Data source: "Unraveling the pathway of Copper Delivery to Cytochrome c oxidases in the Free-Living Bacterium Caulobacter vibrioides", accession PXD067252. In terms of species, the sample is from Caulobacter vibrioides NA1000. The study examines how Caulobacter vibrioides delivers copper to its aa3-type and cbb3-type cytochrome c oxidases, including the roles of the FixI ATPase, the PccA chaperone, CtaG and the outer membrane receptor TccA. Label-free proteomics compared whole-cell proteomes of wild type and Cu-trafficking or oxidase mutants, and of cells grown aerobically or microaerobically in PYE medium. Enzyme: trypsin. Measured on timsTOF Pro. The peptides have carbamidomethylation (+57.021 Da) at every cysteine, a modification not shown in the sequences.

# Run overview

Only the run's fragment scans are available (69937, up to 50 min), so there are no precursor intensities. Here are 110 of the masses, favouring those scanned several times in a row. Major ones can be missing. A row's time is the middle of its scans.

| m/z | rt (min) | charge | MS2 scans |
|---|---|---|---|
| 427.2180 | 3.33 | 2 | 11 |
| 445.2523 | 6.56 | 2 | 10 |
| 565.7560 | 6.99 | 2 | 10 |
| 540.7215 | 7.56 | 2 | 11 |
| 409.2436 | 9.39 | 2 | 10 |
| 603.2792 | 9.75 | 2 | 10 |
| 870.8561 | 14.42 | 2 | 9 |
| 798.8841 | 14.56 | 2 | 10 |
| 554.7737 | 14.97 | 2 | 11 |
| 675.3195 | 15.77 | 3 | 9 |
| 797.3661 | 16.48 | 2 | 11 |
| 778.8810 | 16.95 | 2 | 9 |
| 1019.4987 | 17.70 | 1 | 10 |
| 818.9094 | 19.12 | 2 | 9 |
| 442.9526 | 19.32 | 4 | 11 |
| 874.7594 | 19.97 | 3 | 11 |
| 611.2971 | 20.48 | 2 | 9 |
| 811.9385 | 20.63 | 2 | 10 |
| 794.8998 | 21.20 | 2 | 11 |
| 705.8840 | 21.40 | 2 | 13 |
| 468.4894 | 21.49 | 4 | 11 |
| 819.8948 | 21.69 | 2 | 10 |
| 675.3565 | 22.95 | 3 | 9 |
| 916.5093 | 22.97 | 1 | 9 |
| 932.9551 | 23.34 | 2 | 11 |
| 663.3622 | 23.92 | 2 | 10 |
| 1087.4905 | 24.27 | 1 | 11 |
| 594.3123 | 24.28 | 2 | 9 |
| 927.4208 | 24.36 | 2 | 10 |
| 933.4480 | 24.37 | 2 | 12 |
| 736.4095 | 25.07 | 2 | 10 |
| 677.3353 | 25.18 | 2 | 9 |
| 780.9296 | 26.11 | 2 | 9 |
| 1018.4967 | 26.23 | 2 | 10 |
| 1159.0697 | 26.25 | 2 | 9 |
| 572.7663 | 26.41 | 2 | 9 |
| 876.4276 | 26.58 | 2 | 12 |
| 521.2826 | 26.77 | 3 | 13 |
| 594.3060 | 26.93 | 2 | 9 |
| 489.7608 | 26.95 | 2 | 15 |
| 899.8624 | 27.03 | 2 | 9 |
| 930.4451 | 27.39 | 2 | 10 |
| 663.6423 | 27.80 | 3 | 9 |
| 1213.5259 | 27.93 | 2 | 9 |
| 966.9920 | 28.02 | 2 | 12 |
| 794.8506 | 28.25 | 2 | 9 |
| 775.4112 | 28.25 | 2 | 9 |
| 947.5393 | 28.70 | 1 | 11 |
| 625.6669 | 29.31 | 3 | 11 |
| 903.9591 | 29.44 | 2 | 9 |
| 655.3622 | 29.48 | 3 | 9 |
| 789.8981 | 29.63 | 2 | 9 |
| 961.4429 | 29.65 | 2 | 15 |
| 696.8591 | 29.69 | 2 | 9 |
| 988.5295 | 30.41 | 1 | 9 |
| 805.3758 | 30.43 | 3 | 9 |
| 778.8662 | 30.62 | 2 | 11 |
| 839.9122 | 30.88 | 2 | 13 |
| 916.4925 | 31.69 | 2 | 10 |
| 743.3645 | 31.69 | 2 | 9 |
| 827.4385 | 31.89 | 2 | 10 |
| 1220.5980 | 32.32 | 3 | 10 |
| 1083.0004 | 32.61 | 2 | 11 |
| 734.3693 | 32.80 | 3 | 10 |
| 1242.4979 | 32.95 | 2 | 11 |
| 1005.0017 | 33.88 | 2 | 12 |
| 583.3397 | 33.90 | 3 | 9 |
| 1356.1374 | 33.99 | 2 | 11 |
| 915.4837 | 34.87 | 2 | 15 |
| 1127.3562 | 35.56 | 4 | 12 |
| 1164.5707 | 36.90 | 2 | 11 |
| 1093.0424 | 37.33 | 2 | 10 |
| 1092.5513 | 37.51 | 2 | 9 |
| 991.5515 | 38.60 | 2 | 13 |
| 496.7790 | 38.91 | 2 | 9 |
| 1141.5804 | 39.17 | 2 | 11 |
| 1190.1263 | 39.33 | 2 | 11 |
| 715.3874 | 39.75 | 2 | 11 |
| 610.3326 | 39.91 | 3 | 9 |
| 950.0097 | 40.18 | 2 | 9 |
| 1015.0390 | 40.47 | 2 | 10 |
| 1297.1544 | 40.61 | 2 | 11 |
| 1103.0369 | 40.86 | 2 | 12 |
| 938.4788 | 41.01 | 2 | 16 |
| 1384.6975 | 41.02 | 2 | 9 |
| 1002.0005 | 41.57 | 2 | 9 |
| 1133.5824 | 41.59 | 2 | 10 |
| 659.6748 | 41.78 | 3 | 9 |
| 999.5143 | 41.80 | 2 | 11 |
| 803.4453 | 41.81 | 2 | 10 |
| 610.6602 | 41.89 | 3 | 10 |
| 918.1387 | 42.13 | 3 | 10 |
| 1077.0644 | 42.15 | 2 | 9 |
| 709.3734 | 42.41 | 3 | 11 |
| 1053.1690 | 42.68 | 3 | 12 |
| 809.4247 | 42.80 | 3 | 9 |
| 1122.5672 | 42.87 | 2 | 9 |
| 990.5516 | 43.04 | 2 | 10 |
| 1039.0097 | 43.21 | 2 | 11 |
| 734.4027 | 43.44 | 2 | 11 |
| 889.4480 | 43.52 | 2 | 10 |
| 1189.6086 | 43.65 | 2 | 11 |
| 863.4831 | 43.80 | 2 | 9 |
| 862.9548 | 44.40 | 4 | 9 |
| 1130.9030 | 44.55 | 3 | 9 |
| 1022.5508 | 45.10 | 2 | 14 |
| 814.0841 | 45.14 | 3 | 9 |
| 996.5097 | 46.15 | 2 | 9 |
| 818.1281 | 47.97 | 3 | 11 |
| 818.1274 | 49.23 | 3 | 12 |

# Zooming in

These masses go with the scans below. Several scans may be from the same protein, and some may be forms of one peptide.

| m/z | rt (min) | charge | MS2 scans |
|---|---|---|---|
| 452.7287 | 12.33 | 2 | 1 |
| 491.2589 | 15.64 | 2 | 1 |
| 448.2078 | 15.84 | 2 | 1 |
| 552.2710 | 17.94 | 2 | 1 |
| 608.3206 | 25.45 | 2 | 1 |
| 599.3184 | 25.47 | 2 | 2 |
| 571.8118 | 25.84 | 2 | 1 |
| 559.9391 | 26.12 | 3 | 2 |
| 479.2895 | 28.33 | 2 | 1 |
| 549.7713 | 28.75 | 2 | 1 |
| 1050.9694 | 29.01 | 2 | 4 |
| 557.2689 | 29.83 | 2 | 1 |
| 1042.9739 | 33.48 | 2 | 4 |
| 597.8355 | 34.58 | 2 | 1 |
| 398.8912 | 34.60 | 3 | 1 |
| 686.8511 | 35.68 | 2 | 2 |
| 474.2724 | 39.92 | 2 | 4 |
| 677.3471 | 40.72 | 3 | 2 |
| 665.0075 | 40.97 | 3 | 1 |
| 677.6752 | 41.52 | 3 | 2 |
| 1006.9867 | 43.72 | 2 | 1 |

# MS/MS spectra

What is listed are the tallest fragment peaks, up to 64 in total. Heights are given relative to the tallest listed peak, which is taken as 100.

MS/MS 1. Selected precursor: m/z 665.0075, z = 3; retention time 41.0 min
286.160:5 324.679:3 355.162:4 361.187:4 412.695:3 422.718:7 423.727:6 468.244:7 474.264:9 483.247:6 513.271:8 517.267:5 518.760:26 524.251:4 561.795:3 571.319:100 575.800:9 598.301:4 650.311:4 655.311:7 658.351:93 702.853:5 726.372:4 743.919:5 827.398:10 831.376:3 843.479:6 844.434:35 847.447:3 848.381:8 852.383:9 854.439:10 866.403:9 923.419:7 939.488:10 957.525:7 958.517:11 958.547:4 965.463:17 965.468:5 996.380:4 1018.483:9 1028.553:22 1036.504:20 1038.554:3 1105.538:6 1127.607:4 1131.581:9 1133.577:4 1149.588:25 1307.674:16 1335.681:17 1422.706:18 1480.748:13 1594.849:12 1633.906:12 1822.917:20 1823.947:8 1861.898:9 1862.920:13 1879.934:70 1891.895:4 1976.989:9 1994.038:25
Assigned peaks: y5++ = 286.160; y3 = 361.187; y7++ = 422.718; y4 = 474.264; b9++ = 483.247; b5 = 513.271; b10++ = 518.760; y5 = 571.319; y6 = 658.351; b13-H2O++ = 702.853; y7-NH3 = 827.398; y7 = 844.434; b8-H2O = 848.381; y15++ = 854.439; b8 = 866.403; y8-H2O = 939.488; y8 = 957.525; b9 = 965.468; b10-H2O = 1018.483; y9 = 1028.553; b10 = 1036.504; y10 = 1127.607; b11-H2O = 1131.581; b11 = 1149.588; a12 = 1307.674; b12 = 1335.681; b13 = 1422.706; y13 = 1480.748; y16 = 1822.917; y17-H2O = 1861.898; y17-NH3 = 1862.920; y17 = 1879.934
Match: LGDNLTDHVALWSPLGER
Est. probability: 99%
Next best: none close
Source protein: histidine kinase (CCNA_02587, A0A0H3CAX2)

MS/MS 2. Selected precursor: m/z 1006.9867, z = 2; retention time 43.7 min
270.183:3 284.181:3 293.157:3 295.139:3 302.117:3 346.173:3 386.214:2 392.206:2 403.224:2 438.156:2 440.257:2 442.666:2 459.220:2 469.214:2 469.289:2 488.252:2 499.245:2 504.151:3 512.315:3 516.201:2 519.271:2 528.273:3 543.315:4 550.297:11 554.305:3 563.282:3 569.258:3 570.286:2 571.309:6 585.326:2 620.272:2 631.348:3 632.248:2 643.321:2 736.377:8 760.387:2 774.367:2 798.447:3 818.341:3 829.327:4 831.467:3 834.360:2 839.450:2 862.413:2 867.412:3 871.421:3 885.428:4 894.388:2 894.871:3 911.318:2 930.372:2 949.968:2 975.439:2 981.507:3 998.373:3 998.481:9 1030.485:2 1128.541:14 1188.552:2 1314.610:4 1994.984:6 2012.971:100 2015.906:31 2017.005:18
Assigned peaks: b3 = 270.183; y3 = 403.224; a6 = 543.315; y4 = 550.297; b6 = 571.309; y5 = 736.377; b9-H2O = 867.412; b9 = 885.428; p-NH3++ = 998.481; y9 = 1128.541; p = 2012.971
Match: IGVDSVEGQGSTFWFEVR
Est. probability: 90%
Next best: none close
Source protein: histidine kinase (CCNA_02587, A0A0H3CAX2)

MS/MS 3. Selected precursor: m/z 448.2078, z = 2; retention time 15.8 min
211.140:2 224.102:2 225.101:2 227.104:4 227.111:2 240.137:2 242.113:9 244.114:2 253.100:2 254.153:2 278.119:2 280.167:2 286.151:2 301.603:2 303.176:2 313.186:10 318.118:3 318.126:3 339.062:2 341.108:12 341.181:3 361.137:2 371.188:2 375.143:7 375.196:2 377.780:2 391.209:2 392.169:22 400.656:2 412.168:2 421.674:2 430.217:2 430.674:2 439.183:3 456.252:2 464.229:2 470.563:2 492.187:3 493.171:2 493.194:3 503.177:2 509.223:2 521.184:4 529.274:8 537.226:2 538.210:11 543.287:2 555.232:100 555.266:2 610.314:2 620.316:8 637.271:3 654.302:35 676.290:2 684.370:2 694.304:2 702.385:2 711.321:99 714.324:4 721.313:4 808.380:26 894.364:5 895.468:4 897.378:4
Assigned peaks: b3-H2O = 224.102; b3 = 242.113; y4++ = 278.119; a4 = 313.186; y2-NH3 = 318.126; b4 = 341.181; y3-NH3 = 375.143; y3 = 392.169; y4-H2O = 537.226; y4-NH3 = 538.210; y4 = 555.232; y5-NH3 = 637.271; y5 = 654.302; y6-NH3 = 694.304; y6 = 711.321; y7 = 808.380
Match: SPGVYGCR
Est. probability: 99%
Next best: none close
Source protein: Peptide methionine sulfoxide reductase MsrB (msrB, B8GY23)

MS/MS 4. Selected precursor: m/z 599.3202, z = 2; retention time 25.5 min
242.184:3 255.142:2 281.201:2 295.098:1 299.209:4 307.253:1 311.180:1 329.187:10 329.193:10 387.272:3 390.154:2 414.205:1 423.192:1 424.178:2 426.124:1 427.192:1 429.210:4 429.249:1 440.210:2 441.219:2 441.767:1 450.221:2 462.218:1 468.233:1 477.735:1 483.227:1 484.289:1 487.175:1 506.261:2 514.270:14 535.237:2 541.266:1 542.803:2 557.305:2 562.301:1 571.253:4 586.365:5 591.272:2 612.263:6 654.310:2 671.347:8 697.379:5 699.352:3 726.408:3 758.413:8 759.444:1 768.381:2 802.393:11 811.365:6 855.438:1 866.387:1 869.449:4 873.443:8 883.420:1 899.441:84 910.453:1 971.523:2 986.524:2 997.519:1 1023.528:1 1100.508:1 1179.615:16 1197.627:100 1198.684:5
Assigned peaks: y2-NH3 = 255.142; b3-H2O = 281.201; b3 = 299.209; y3-H2O = 311.180; y3 = 329.193; y4-NH3 = 427.192; y8-H2O++ = 441.219; y8++ = 450.221; y9++ = 514.270; y5 = 557.305; y10-NH3++ = 562.301; int PMNLD = 571.253; y6 = 671.347; y7 = 802.393; b8 = 869.449; y8 = 899.441; b10 = 1023.528
Match: GLKPMNLDGPR
Est. probability: 90%
Next best: none close
Source protein: histidine kinase (CCNA_02587, A0A0H3CAX2)

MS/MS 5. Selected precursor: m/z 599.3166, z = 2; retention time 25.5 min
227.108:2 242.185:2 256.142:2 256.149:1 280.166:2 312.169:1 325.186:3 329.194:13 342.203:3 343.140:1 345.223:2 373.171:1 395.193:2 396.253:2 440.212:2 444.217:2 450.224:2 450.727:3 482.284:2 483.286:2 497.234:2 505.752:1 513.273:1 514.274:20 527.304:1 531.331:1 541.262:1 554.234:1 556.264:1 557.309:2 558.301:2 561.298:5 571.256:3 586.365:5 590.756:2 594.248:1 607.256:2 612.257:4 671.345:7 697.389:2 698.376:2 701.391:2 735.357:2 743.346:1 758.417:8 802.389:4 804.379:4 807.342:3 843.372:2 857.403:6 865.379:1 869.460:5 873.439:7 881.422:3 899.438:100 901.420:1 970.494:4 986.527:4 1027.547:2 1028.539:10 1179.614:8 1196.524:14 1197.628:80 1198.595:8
Assigned peaks: b3 = 325.186; b4 = 440.212; b5 = 497.234; y5 = 586.365; b6-H2O = 594.248; b6 = 612.257; y6 = 701.391; y7 = 758.417; y8 = 873.439; y9 = 986.527
Match: QT(-h2o)IDGDQAVLR
Est. probability: 40%
Next best: none close
Source protein: histidine kinase (CCNA_02587, A0A0H3CAX2), if the peptide is right

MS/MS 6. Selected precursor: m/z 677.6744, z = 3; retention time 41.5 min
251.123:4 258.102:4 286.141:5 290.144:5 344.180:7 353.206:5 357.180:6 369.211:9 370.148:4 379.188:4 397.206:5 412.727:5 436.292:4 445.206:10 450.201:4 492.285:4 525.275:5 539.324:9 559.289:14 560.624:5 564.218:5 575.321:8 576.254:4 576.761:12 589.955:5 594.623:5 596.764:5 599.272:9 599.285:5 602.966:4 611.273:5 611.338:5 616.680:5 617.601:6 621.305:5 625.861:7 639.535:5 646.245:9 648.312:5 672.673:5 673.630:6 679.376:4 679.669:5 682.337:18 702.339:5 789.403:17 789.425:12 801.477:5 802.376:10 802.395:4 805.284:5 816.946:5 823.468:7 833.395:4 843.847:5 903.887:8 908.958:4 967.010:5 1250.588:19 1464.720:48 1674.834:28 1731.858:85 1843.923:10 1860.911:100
Assigned peaks: int VEG = 286.141; y6++ = 344.180; b4 = 357.180; int GPLT = 369.211; int EGPL = 397.206; y8++ = 445.206; y10++ = 576.254; y12++ = 682.337; y14++ = 789.403; y7 = 802.376; y11 = 1250.588; y13 = 1464.720; y15 = 1674.834; y16 = 1731.858; y17 = 1860.911
Match: AVEGPLTLVFDSN(deam)GDRPSR
Est. probability: 98%
Next best: none close
Source protein: Penicillin-binding protein (CCNA_02190, A0A0H3CA22)

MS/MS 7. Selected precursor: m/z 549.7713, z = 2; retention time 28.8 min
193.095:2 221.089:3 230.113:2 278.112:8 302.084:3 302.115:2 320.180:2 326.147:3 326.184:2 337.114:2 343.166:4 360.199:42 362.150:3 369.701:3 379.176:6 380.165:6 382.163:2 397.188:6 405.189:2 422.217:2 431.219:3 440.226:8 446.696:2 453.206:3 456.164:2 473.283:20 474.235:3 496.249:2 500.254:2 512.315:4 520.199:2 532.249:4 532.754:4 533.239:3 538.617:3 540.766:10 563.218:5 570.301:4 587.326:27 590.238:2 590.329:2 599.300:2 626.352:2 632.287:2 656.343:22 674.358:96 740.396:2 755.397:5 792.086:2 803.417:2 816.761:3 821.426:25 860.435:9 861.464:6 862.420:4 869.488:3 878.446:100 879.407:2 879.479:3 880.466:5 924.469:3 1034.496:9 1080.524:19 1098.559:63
Assigned peaks: a2 = 193.095; b2 = 221.089; b3 = 278.112; y3 = 360.199; y4 = 473.283; p-H2O++ = 540.766; y5-NH3 = 570.301; y5 = 587.326; y6-H2O = 656.343; y6 = 674.358; y7-H2O = 803.417; y7 = 821.426; y8-H2O = 860.435; y8 = 878.446
Match: GYGFSNLGQR
Est. probability: 99%
Next best: none close
Source protein: Penicillin-binding protein (CCNA_02190, A0A0H3CA22)

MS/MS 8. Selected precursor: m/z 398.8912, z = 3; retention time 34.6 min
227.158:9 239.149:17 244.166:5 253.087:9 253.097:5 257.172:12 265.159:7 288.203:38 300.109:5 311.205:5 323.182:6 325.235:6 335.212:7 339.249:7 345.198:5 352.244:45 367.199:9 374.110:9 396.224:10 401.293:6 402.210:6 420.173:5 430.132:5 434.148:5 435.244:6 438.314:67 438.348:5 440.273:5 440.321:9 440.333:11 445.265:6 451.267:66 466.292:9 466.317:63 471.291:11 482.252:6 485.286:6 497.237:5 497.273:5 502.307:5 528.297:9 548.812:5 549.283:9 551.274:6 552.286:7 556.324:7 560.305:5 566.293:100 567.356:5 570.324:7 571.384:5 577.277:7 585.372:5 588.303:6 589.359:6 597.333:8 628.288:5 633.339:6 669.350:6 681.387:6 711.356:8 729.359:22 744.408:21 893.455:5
Assigned peaks: b2-NH3 = 239.149; y2 = 288.203; a3 = 325.235; y3 = 451.267; b4 = 466.317; y4 = 566.293; y5-H2O = 711.356; y5 = 729.359; b6 = 744.408
Match: VRPLYDYLR
Est. probability: 99%
Next best: none close
Source protein: Penicillin-binding protein (CCNA_02190, A0A0H3CA22)

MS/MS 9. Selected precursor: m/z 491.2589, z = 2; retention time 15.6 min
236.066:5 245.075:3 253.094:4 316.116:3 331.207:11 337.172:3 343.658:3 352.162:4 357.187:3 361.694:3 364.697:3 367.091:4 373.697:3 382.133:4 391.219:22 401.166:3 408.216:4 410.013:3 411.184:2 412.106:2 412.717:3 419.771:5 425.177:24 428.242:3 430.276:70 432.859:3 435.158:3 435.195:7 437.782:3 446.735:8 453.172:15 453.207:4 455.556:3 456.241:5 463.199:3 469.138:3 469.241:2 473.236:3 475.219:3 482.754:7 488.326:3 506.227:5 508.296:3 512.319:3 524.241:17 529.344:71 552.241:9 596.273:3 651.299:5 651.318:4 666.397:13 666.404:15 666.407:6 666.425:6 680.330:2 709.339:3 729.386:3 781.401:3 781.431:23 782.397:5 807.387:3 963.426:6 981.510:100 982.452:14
Assigned peaks: int ED = 245.075; int DH = 253.094; b3 = 316.116; y3 = 331.207; int DHV = 352.162; int EDH = 382.133; y7++ = 391.219; a4 = 425.177; y4 = 430.276; b4-H2O = 435.158; y8-H2O++ = 446.735; b4 = 453.172; y5-NH3 = 512.319; y5 = 529.344; b5 = 552.241; y6 = 666.404; y7 = 781.431; p = 981.510
Match: AEDHVVGVR
Est. probability: 99%
Next best: none close
Source protein: Peptide methionine sulfoxide reductase MsrB (msrB, B8GY23)

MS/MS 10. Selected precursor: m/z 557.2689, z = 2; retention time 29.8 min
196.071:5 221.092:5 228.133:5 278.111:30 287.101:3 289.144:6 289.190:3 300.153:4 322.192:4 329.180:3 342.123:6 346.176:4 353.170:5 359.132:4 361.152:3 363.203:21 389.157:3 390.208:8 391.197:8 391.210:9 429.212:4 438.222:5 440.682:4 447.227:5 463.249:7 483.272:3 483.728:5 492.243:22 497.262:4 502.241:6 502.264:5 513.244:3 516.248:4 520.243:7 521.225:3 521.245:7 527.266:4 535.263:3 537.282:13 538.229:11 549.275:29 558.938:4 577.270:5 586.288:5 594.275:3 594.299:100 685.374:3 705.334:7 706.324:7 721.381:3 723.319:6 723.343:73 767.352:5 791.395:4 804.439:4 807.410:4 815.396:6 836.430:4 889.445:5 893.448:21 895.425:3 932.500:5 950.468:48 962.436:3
Assigned peaks: b2 = 221.092; int GGL = 228.133; b3 = 278.111; y5-NH3++ = 289.144; y6-H2O++ = 353.170; a4 = 363.203; y3 = 390.208; b4 = 391.197; y8-H2O++ = 438.222; y8++ = 447.227; a5 = 492.243; b5 = 520.243; y4 = 537.282; b6 = 577.270; y5 = 594.299; y6-H2O = 705.334; b7-H2O = 706.324; y6 = 723.343; y7 = 836.430; y8 = 893.448; y9 = 950.468
Match: YGGLEGFTNR
Est. probability: 99%
Next best: none close
Source protein: Penicillin-binding protein (CCNA_02190, A0A0H3CA22)

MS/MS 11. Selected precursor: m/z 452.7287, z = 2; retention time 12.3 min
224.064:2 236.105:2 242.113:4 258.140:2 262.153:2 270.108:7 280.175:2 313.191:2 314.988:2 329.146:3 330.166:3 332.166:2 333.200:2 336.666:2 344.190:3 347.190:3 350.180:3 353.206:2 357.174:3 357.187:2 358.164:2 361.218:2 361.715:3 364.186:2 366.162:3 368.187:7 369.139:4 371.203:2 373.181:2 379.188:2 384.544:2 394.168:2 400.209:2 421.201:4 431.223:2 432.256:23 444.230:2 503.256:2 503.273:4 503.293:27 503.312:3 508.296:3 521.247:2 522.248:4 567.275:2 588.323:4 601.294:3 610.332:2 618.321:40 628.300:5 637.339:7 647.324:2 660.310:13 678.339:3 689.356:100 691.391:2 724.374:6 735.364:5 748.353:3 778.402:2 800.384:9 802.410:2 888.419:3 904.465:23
Assigned peaks: y2 = 262.153; b3-NH3 = 270.108; int ADAA = 329.146; y7-NH3++ = 336.666; y3-NH3 = 344.190; int DAAV = 357.174; y3 = 361.218; y8-H2O++ = 400.209; y4 = 432.256; y5 = 503.293; y6-NH3 = 601.294; y6 = 618.321; y7 = 689.356; y8-NH3 = 800.384
Match: SQADAAVSR
Est. probability: 99%
Next best: none close
Source protein: histidine kinase (CCNA_02587, A0A0H3CAX2)

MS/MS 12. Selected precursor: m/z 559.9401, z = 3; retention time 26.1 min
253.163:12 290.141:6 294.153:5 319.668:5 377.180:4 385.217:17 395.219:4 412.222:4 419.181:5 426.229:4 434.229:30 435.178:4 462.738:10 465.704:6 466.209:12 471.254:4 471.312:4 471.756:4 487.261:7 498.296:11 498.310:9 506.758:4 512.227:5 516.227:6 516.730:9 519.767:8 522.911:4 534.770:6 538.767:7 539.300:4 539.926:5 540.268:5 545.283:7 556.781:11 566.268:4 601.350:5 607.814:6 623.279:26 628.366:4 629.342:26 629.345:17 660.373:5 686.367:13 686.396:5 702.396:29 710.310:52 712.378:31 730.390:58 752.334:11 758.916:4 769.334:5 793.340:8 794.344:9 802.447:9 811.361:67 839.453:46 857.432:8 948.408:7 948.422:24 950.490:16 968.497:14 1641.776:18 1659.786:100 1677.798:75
Assigned peaks: b2-NH3 = 253.163; y2 = 290.141; b3 = 385.217; y3 = 419.181; b7++ = 434.229; y8-H2O++ = 465.704; b4 = 498.310; y9-H2O++ = 516.227; y9-NH3++ = 516.730; b10++ = 556.781; y4 = 566.268; a5 = 601.350; y5 = 623.279; b5 = 629.345; a6 = 702.396; y6 = 710.310; b6-H2O = 712.378; b6 = 730.390; b13++ = 752.334; y7-H2O = 793.340; y7-NH3 = 794.344; y7 = 811.361; y8 = 948.422; b8-H2O = 950.490; b8 = 968.497; p = 1677.798
Match: LRDLMTHTSGFEDR
Est. probability: 99%
Next best: none close
Source protein: Penicillin-binding protein (CCNA_02190, A0A0H3CA22)

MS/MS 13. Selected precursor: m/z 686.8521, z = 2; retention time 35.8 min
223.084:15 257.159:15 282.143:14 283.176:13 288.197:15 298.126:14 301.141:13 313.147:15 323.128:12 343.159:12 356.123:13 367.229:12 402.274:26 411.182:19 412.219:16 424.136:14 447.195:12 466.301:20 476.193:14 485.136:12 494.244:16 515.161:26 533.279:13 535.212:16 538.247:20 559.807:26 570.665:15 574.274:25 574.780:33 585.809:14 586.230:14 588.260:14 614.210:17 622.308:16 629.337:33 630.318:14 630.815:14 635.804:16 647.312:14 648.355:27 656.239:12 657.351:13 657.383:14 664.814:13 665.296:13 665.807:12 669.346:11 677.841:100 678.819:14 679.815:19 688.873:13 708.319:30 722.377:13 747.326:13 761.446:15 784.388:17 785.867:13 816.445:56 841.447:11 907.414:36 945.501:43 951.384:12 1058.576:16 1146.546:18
Assigned peaks: y4 = 402.274; b4-NH3 = 411.182; p-H2O++ = 677.841; y8 = 816.445; y9 = 945.501; y10 = 1058.576
Match: QDAIEDAEVALAK
Est. probability: 90%
Next best: none close
Source protein: histidine kinase (CCNA_02587, A0A0H3CAX2)

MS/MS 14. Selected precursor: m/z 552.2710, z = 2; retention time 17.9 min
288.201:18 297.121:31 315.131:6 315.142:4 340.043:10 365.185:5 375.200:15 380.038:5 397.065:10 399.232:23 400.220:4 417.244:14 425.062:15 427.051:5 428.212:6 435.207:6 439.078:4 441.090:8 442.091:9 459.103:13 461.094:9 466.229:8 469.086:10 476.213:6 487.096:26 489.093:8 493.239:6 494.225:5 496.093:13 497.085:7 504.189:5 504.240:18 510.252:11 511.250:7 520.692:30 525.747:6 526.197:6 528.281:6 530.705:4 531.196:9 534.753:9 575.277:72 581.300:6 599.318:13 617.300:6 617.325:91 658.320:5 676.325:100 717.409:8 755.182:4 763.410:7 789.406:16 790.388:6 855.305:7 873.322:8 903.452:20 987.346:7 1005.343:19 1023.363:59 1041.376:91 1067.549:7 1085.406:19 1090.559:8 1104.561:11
Assigned peaks: b3-H2O = 297.121; b3 = 315.131; y3 = 375.200; a4 = 400.220; b4 = 428.212; y4 = 504.240; b5-H2O = 511.250; y5 = 575.277; y6-H2O = 658.320; y6 = 676.325; y7 = 789.406; y8 = 903.452
Match: EANLTAEEAR
Est. probability: 99%
Next best: none close
Source protein: Peptide methionine sulfoxide reductase MsrB (msrB, B8GY23)

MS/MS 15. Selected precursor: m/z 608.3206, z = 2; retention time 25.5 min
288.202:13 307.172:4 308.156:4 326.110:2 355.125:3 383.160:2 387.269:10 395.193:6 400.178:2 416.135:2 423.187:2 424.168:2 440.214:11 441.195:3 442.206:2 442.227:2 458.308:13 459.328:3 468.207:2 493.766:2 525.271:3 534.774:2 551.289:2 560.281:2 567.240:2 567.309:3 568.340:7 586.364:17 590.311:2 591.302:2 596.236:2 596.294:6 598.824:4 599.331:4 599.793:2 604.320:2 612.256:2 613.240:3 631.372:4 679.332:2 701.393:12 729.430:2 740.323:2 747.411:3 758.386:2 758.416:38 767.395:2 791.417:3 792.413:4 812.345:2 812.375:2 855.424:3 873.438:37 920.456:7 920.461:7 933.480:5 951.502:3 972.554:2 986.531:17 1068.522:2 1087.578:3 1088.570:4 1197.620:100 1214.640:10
Assigned peaks: y2 = 288.202; y3 = 387.269; b4-H2O = 440.214; b4-NH3 = 441.195; y4 = 458.308; y9++ = 493.766; y5 = 586.364; b6-H2O = 612.256; b6-NH3 = 613.240; y6 = 701.393; b7-H2O = 740.323; y7 = 758.416; b8-NH3 = 812.345; y8-H2O = 855.424; y8 = 873.438; y9 = 986.531; y10 = 1087.578
Match: QTIDGDQAVLR
Est. probability: 99%
Next best: none close
Source protein: histidine kinase (CCNA_02587, A0A0H3CAX2)

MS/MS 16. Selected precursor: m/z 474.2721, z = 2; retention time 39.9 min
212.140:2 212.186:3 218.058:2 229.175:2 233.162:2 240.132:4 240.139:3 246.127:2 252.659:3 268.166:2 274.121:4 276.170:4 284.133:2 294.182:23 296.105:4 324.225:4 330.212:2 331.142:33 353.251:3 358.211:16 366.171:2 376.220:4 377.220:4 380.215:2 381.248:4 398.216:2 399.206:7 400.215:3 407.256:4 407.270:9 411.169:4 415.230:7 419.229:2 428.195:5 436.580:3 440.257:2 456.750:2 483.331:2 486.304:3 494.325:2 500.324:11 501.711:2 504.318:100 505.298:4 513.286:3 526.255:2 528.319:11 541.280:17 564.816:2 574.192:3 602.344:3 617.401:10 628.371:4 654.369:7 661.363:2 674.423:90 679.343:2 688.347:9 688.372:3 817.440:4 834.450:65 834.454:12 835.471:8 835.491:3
Assigned peaks: int CG = 218.058; a2 = 246.127; int GLP = 268.166; b2 = 274.121; y2-H2O = 276.170; y2 = 294.182; int LPL = 324.225; b3 = 331.142; int PLF = 358.211; int GLPL = 381.248; int CGLP = 428.195; y4-H2O = 486.304; y4 = 504.318; a5 = 513.286; b5 = 541.280; y5 = 617.401; b6 = 654.369; y6 = 674.423; y7 = 834.454
Match: LCGLPLFK
Est. probability: 99%
Next best: none close
Source protein: Peptide methionine sulfoxide reductase MsrB (msrB, B8GY23)

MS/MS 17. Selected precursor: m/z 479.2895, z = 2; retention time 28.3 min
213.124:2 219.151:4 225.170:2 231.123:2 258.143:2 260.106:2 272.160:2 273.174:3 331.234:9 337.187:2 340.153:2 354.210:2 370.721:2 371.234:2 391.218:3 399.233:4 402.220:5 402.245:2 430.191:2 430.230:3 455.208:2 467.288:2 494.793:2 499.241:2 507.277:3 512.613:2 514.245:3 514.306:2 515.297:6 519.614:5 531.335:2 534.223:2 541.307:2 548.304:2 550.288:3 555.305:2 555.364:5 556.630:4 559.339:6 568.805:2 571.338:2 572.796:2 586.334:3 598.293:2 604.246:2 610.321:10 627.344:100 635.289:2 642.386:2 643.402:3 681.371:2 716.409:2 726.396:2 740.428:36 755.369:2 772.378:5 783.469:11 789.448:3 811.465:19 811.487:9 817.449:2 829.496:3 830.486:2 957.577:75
Assigned peaks: y3 = 331.234; b6++ = 370.721; a3 = 371.234; b3 = 399.233; y5 = 559.339; b5-NH3 = 610.321; b5 = 627.344; b6 = 740.428; y7-H2O = 783.469; b7 = 811.465; p = 957.577
Match: RLELDIAK
Est. probability: 70%
Next best: none close
Source protein: histidine kinase (CCNA_02587, A0A0H3CAX2), if the peptide is right

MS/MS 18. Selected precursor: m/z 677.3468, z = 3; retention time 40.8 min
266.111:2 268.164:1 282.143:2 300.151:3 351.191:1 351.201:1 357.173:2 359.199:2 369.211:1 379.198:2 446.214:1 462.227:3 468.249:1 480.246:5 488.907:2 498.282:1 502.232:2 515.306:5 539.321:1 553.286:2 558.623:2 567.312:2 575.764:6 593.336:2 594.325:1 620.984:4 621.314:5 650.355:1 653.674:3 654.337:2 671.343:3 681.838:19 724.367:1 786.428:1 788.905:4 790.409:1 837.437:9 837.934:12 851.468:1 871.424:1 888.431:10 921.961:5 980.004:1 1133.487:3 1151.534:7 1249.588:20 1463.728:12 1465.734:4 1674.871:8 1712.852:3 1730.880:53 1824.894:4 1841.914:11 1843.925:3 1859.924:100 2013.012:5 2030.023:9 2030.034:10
Against scan 6, this peptide measures about 0.98 Da lighter. Recurring here: scan 6's b4. Moved by the same mass, divided by the ion's charge: scan 6's y10++ to 575.764, y11 to 1249.588, y12++ to 681.838, y13 to 1463.728, y14++ to 788.905.
Assigned peaks: int GPL = 268.164; b3-H2O = 282.143; b3 = 300.151; b4 = 357.173; y3 = 359.199; int GPLT = 369.211; y4-NH3 = 498.282; y9++ = 502.232; y4 = 515.306; a6 = 539.321; b6 = 567.312; y10++ = 575.764; b7-H2O = 650.355; p-H2O+++ = 671.343; y12++ = 681.838; y14++ = 788.905; y15++ = 837.437; y15++ 13C = 837.934; y8 = 888.431; y17-NH3++ = 921.961; y18++ = 980.004; y10-NH3 = 1133.487; y11 = 1249.588; y13 = 1463.728; y16-H2O = 1712.852; y16 = 1730.880; y17-H2O = 1841.914; y17 = 1859.924; p = 2030.023
Match: AVEGPLTLVFDSNGDRPSR
Est. probability: 99%
Next best: none close
Source protein: Penicillin-binding protein (CCNA_02190, A0A0H3CA22)

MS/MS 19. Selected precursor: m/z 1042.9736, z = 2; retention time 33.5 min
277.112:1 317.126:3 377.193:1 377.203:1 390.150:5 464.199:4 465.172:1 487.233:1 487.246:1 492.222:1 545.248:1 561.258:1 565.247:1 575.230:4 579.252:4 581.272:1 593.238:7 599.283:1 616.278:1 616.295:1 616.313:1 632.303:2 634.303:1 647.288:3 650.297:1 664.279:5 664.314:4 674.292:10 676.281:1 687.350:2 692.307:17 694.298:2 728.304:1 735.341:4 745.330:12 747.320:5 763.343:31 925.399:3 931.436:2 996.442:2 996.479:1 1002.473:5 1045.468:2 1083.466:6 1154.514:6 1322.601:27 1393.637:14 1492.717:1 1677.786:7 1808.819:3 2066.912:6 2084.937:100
Assigned peaks: int MGQ = 317.126; y3 = 377.193; b3-H2O = 390.150; int FMGQ = 464.199; b4 = 465.172; y4 = 492.222; a5 = 565.247; b5-H2O = 575.230; y5 = 579.252; b5 = 593.238; y6 = 650.297; a6 = 664.314; b6-H2O = 674.292; b6 = 692.307; b7-H2O = 745.330; b7 = 763.343; y9 = 925.399; b9 = 931.436; y10 = 996.442; b10 = 1002.473; y11 = 1083.466; y12 = 1154.514; y14 = 1322.601; y15 = 1393.637; y16 = 1492.717; y18 = 1677.786; y19 = 1808.819; p = 2084.937
Match: EFMGQVAPAASASSTASDMAR
Est. probability: 99%
Next best: none close
Source protein: Penicillin-binding protein (CCNA_02190, A0A0H3CA22)

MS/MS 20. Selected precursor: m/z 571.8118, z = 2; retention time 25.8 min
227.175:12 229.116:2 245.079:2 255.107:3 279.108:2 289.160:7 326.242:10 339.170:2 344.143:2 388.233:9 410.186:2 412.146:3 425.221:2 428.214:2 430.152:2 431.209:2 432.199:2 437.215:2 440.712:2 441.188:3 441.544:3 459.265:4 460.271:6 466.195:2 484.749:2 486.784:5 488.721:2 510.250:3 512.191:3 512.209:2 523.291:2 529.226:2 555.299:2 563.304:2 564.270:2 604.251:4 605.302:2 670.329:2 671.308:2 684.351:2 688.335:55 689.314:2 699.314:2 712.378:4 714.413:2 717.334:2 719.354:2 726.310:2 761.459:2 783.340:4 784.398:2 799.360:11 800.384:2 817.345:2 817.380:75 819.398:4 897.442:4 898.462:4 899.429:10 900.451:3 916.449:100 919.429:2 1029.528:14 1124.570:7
Assigned peaks: b2 = 227.175; int VE = 229.116; y2 = 289.160; b3 = 326.242; int VED = 344.143; y3 = 388.233; int EDNA = 430.152; y4 = 459.265; p-NH3++ = 563.304; y6-H2O = 670.329; y6-NH3 = 671.308; b6 = 684.351; y6 = 688.335; y7-H2O = 799.360; y7 = 817.380; y8-NH3 = 899.429; y8 = 916.449; y9 = 1029.528
Match: LLVEDNAVNR
Est. probability: 99%
Next best: none close
Source protein: histidine kinase (CCNA_02587, A0A0H3CAX2)

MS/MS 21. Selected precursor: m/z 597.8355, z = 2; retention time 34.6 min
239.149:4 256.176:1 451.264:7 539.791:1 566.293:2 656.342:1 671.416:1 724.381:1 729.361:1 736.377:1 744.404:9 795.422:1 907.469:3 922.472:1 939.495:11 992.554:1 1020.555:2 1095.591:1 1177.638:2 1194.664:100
Same neutral mass as scan 8, in a different charge state and at about the same time. Recurring here: that scan's b6, y3, y4 and y5.
Assigned peaks: b2-NH3 = 239.149; b2 = 256.176; y3 = 451.264; y8-NH3++ = 539.791; y4 = 566.293; y5 = 729.361; b6 = 744.404; b7 = 907.469; y7-NH3 = 922.472; y7 = 939.495; a8 = 992.554; b8 = 1020.555; y8 = 1095.591; p = 1194.664
Match: VRPLYDYLR
Est. probability: 99%
Next best: none close
Source protein: Penicillin-binding protein (CCNA_02190, A0A0H3CA22)

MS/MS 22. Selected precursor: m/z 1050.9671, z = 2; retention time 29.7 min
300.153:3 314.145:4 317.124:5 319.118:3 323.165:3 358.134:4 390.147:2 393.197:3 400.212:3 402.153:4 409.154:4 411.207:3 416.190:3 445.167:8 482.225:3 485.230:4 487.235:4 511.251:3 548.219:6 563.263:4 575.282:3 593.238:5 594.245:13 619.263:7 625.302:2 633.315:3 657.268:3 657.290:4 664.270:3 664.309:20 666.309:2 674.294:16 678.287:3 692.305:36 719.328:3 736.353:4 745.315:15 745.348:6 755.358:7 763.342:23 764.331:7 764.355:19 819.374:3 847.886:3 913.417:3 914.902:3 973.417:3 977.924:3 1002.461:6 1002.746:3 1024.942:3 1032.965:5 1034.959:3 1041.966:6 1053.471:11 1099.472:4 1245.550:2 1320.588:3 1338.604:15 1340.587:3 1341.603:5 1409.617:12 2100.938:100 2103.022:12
Compared with scan 19, this peptide measures about 15.99 Da heavier. The peaks in common include that scan's b5, b6, b7 and b10. Shifted by that mass: that scan's y11 to 1099.472, y14 to 1338.604, y15 to 1409.617.
Assigned peaks: int MGQ = 317.124; b3-H2O = 390.147; y3 = 393.197; b5 = 593.238; a6 = 664.309; b6-H2O = 674.294; b6 = 692.305; b7-H2O = 745.348; b7 = 763.342; b9-H2O = 913.417; y20-NH3++ = 977.924; b10 = 1002.461; p-H2O++ = 1041.966; y11 = 1099.472; y14-H2O = 1320.588; y14 = 1338.604; y15 = 1409.617; p = 2100.938
Match: EFMGQVAPAASASSTASDM(ox)AR
Est. probability: 90%
Next best: none close
Source protein: Penicillin-binding protein (CCNA_02190, A0A0H3CA22)

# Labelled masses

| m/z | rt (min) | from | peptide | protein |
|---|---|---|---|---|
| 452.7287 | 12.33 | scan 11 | SQADAAVSR | histidine kinase (A0A0H3CAX2) |
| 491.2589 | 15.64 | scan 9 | AEDHVVGVR | msrB |
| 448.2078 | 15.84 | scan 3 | SPGVYGCR | msrB |
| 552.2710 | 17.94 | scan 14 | EANLTAEEAR | msrB |
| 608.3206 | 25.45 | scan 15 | QTIDGDQAVLR | histidine kinase (A0A0H3CAX2) |
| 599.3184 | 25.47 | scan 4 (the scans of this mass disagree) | GLKPMNLDGPR | histidine kinase (A0A0H3CAX2) |
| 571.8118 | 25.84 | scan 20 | LLVEDNAVNR | histidine kinase (A0A0H3CAX2) |
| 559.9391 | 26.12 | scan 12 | LRDLMTHTSGFEDR | Penicillin-binding protein (A0A0H3CA22) |
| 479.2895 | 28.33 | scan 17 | RLELDIAK (uncertain) | histidine kinase (A0A0H3CAX2), if the peptide is right |
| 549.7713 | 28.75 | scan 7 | GYGFSNLGQR | Penicillin-binding protein (A0A0H3CA22) |
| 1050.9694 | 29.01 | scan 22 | EFMGQVAPAASASSTASDM(ox)AR | Penicillin-binding protein (A0A0H3CA22) |
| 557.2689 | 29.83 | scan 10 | YGGLEGFTNR | Penicillin-binding protein (A0A0H3CA22) |
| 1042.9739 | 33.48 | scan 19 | EFMGQVAPAASASSTASDMAR | Penicillin-binding protein (A0A0H3CA22) |
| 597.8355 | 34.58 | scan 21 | VRPLYDYLR | Penicillin-binding protein (A0A0H3CA22) |
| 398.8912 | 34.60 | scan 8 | VRPLYDYLR | Penicillin-binding protein (A0A0H3CA22) |
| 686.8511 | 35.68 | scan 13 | QDAIEDAEVALAK | histidine kinase (A0A0H3CAX2) |
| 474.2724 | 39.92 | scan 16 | LCGLPLFK | msrB |
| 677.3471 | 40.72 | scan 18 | AVEGPLTLVFDSNGDRPSR | Penicillin-binding protein (A0A0H3CA22) |
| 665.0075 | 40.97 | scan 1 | LGDNLTDHVALWSPLGER | histidine kinase (A0A0H3CAX2) |
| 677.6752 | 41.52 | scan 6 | AVEGPLTLVFDSN(deam)GDRPSR | Penicillin-binding protein (A0A0H3CA22) |
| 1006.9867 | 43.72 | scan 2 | IGVDSVEGQGSTFWFEVR | histidine kinase (A0A0H3CAX2) |

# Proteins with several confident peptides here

- Scans 1, 2, 4, 11, 13, 15 and 20: 7 peptides of histidine kinase (CCNA_02587, A0A0H3CAX2). These scans cover residues 84-96, 107-124, 339-349, 376-386, 409-417, 440-457 and 483-492 of its 605 residues. Scans 5 and 17 may belong here too.
- Scans 3, 9, 14 and 16: 4 peptides of Peptide methionine sulfoxide reductase MsrB (msrB, B8GY23). These scans cover residues 26-35, 55-70 and 89-97 of its 159 residues.
- Scans 6, 7, 8, 10, 12, 18, 19, 21 and 22: 6 peptides of Penicillin-binding protein (CCNA_02190, A0A0H3CA22). These scans cover residues 134-143, 203-216, 229-237, 331-351, 485-494 and 531-549 of its 712 residues.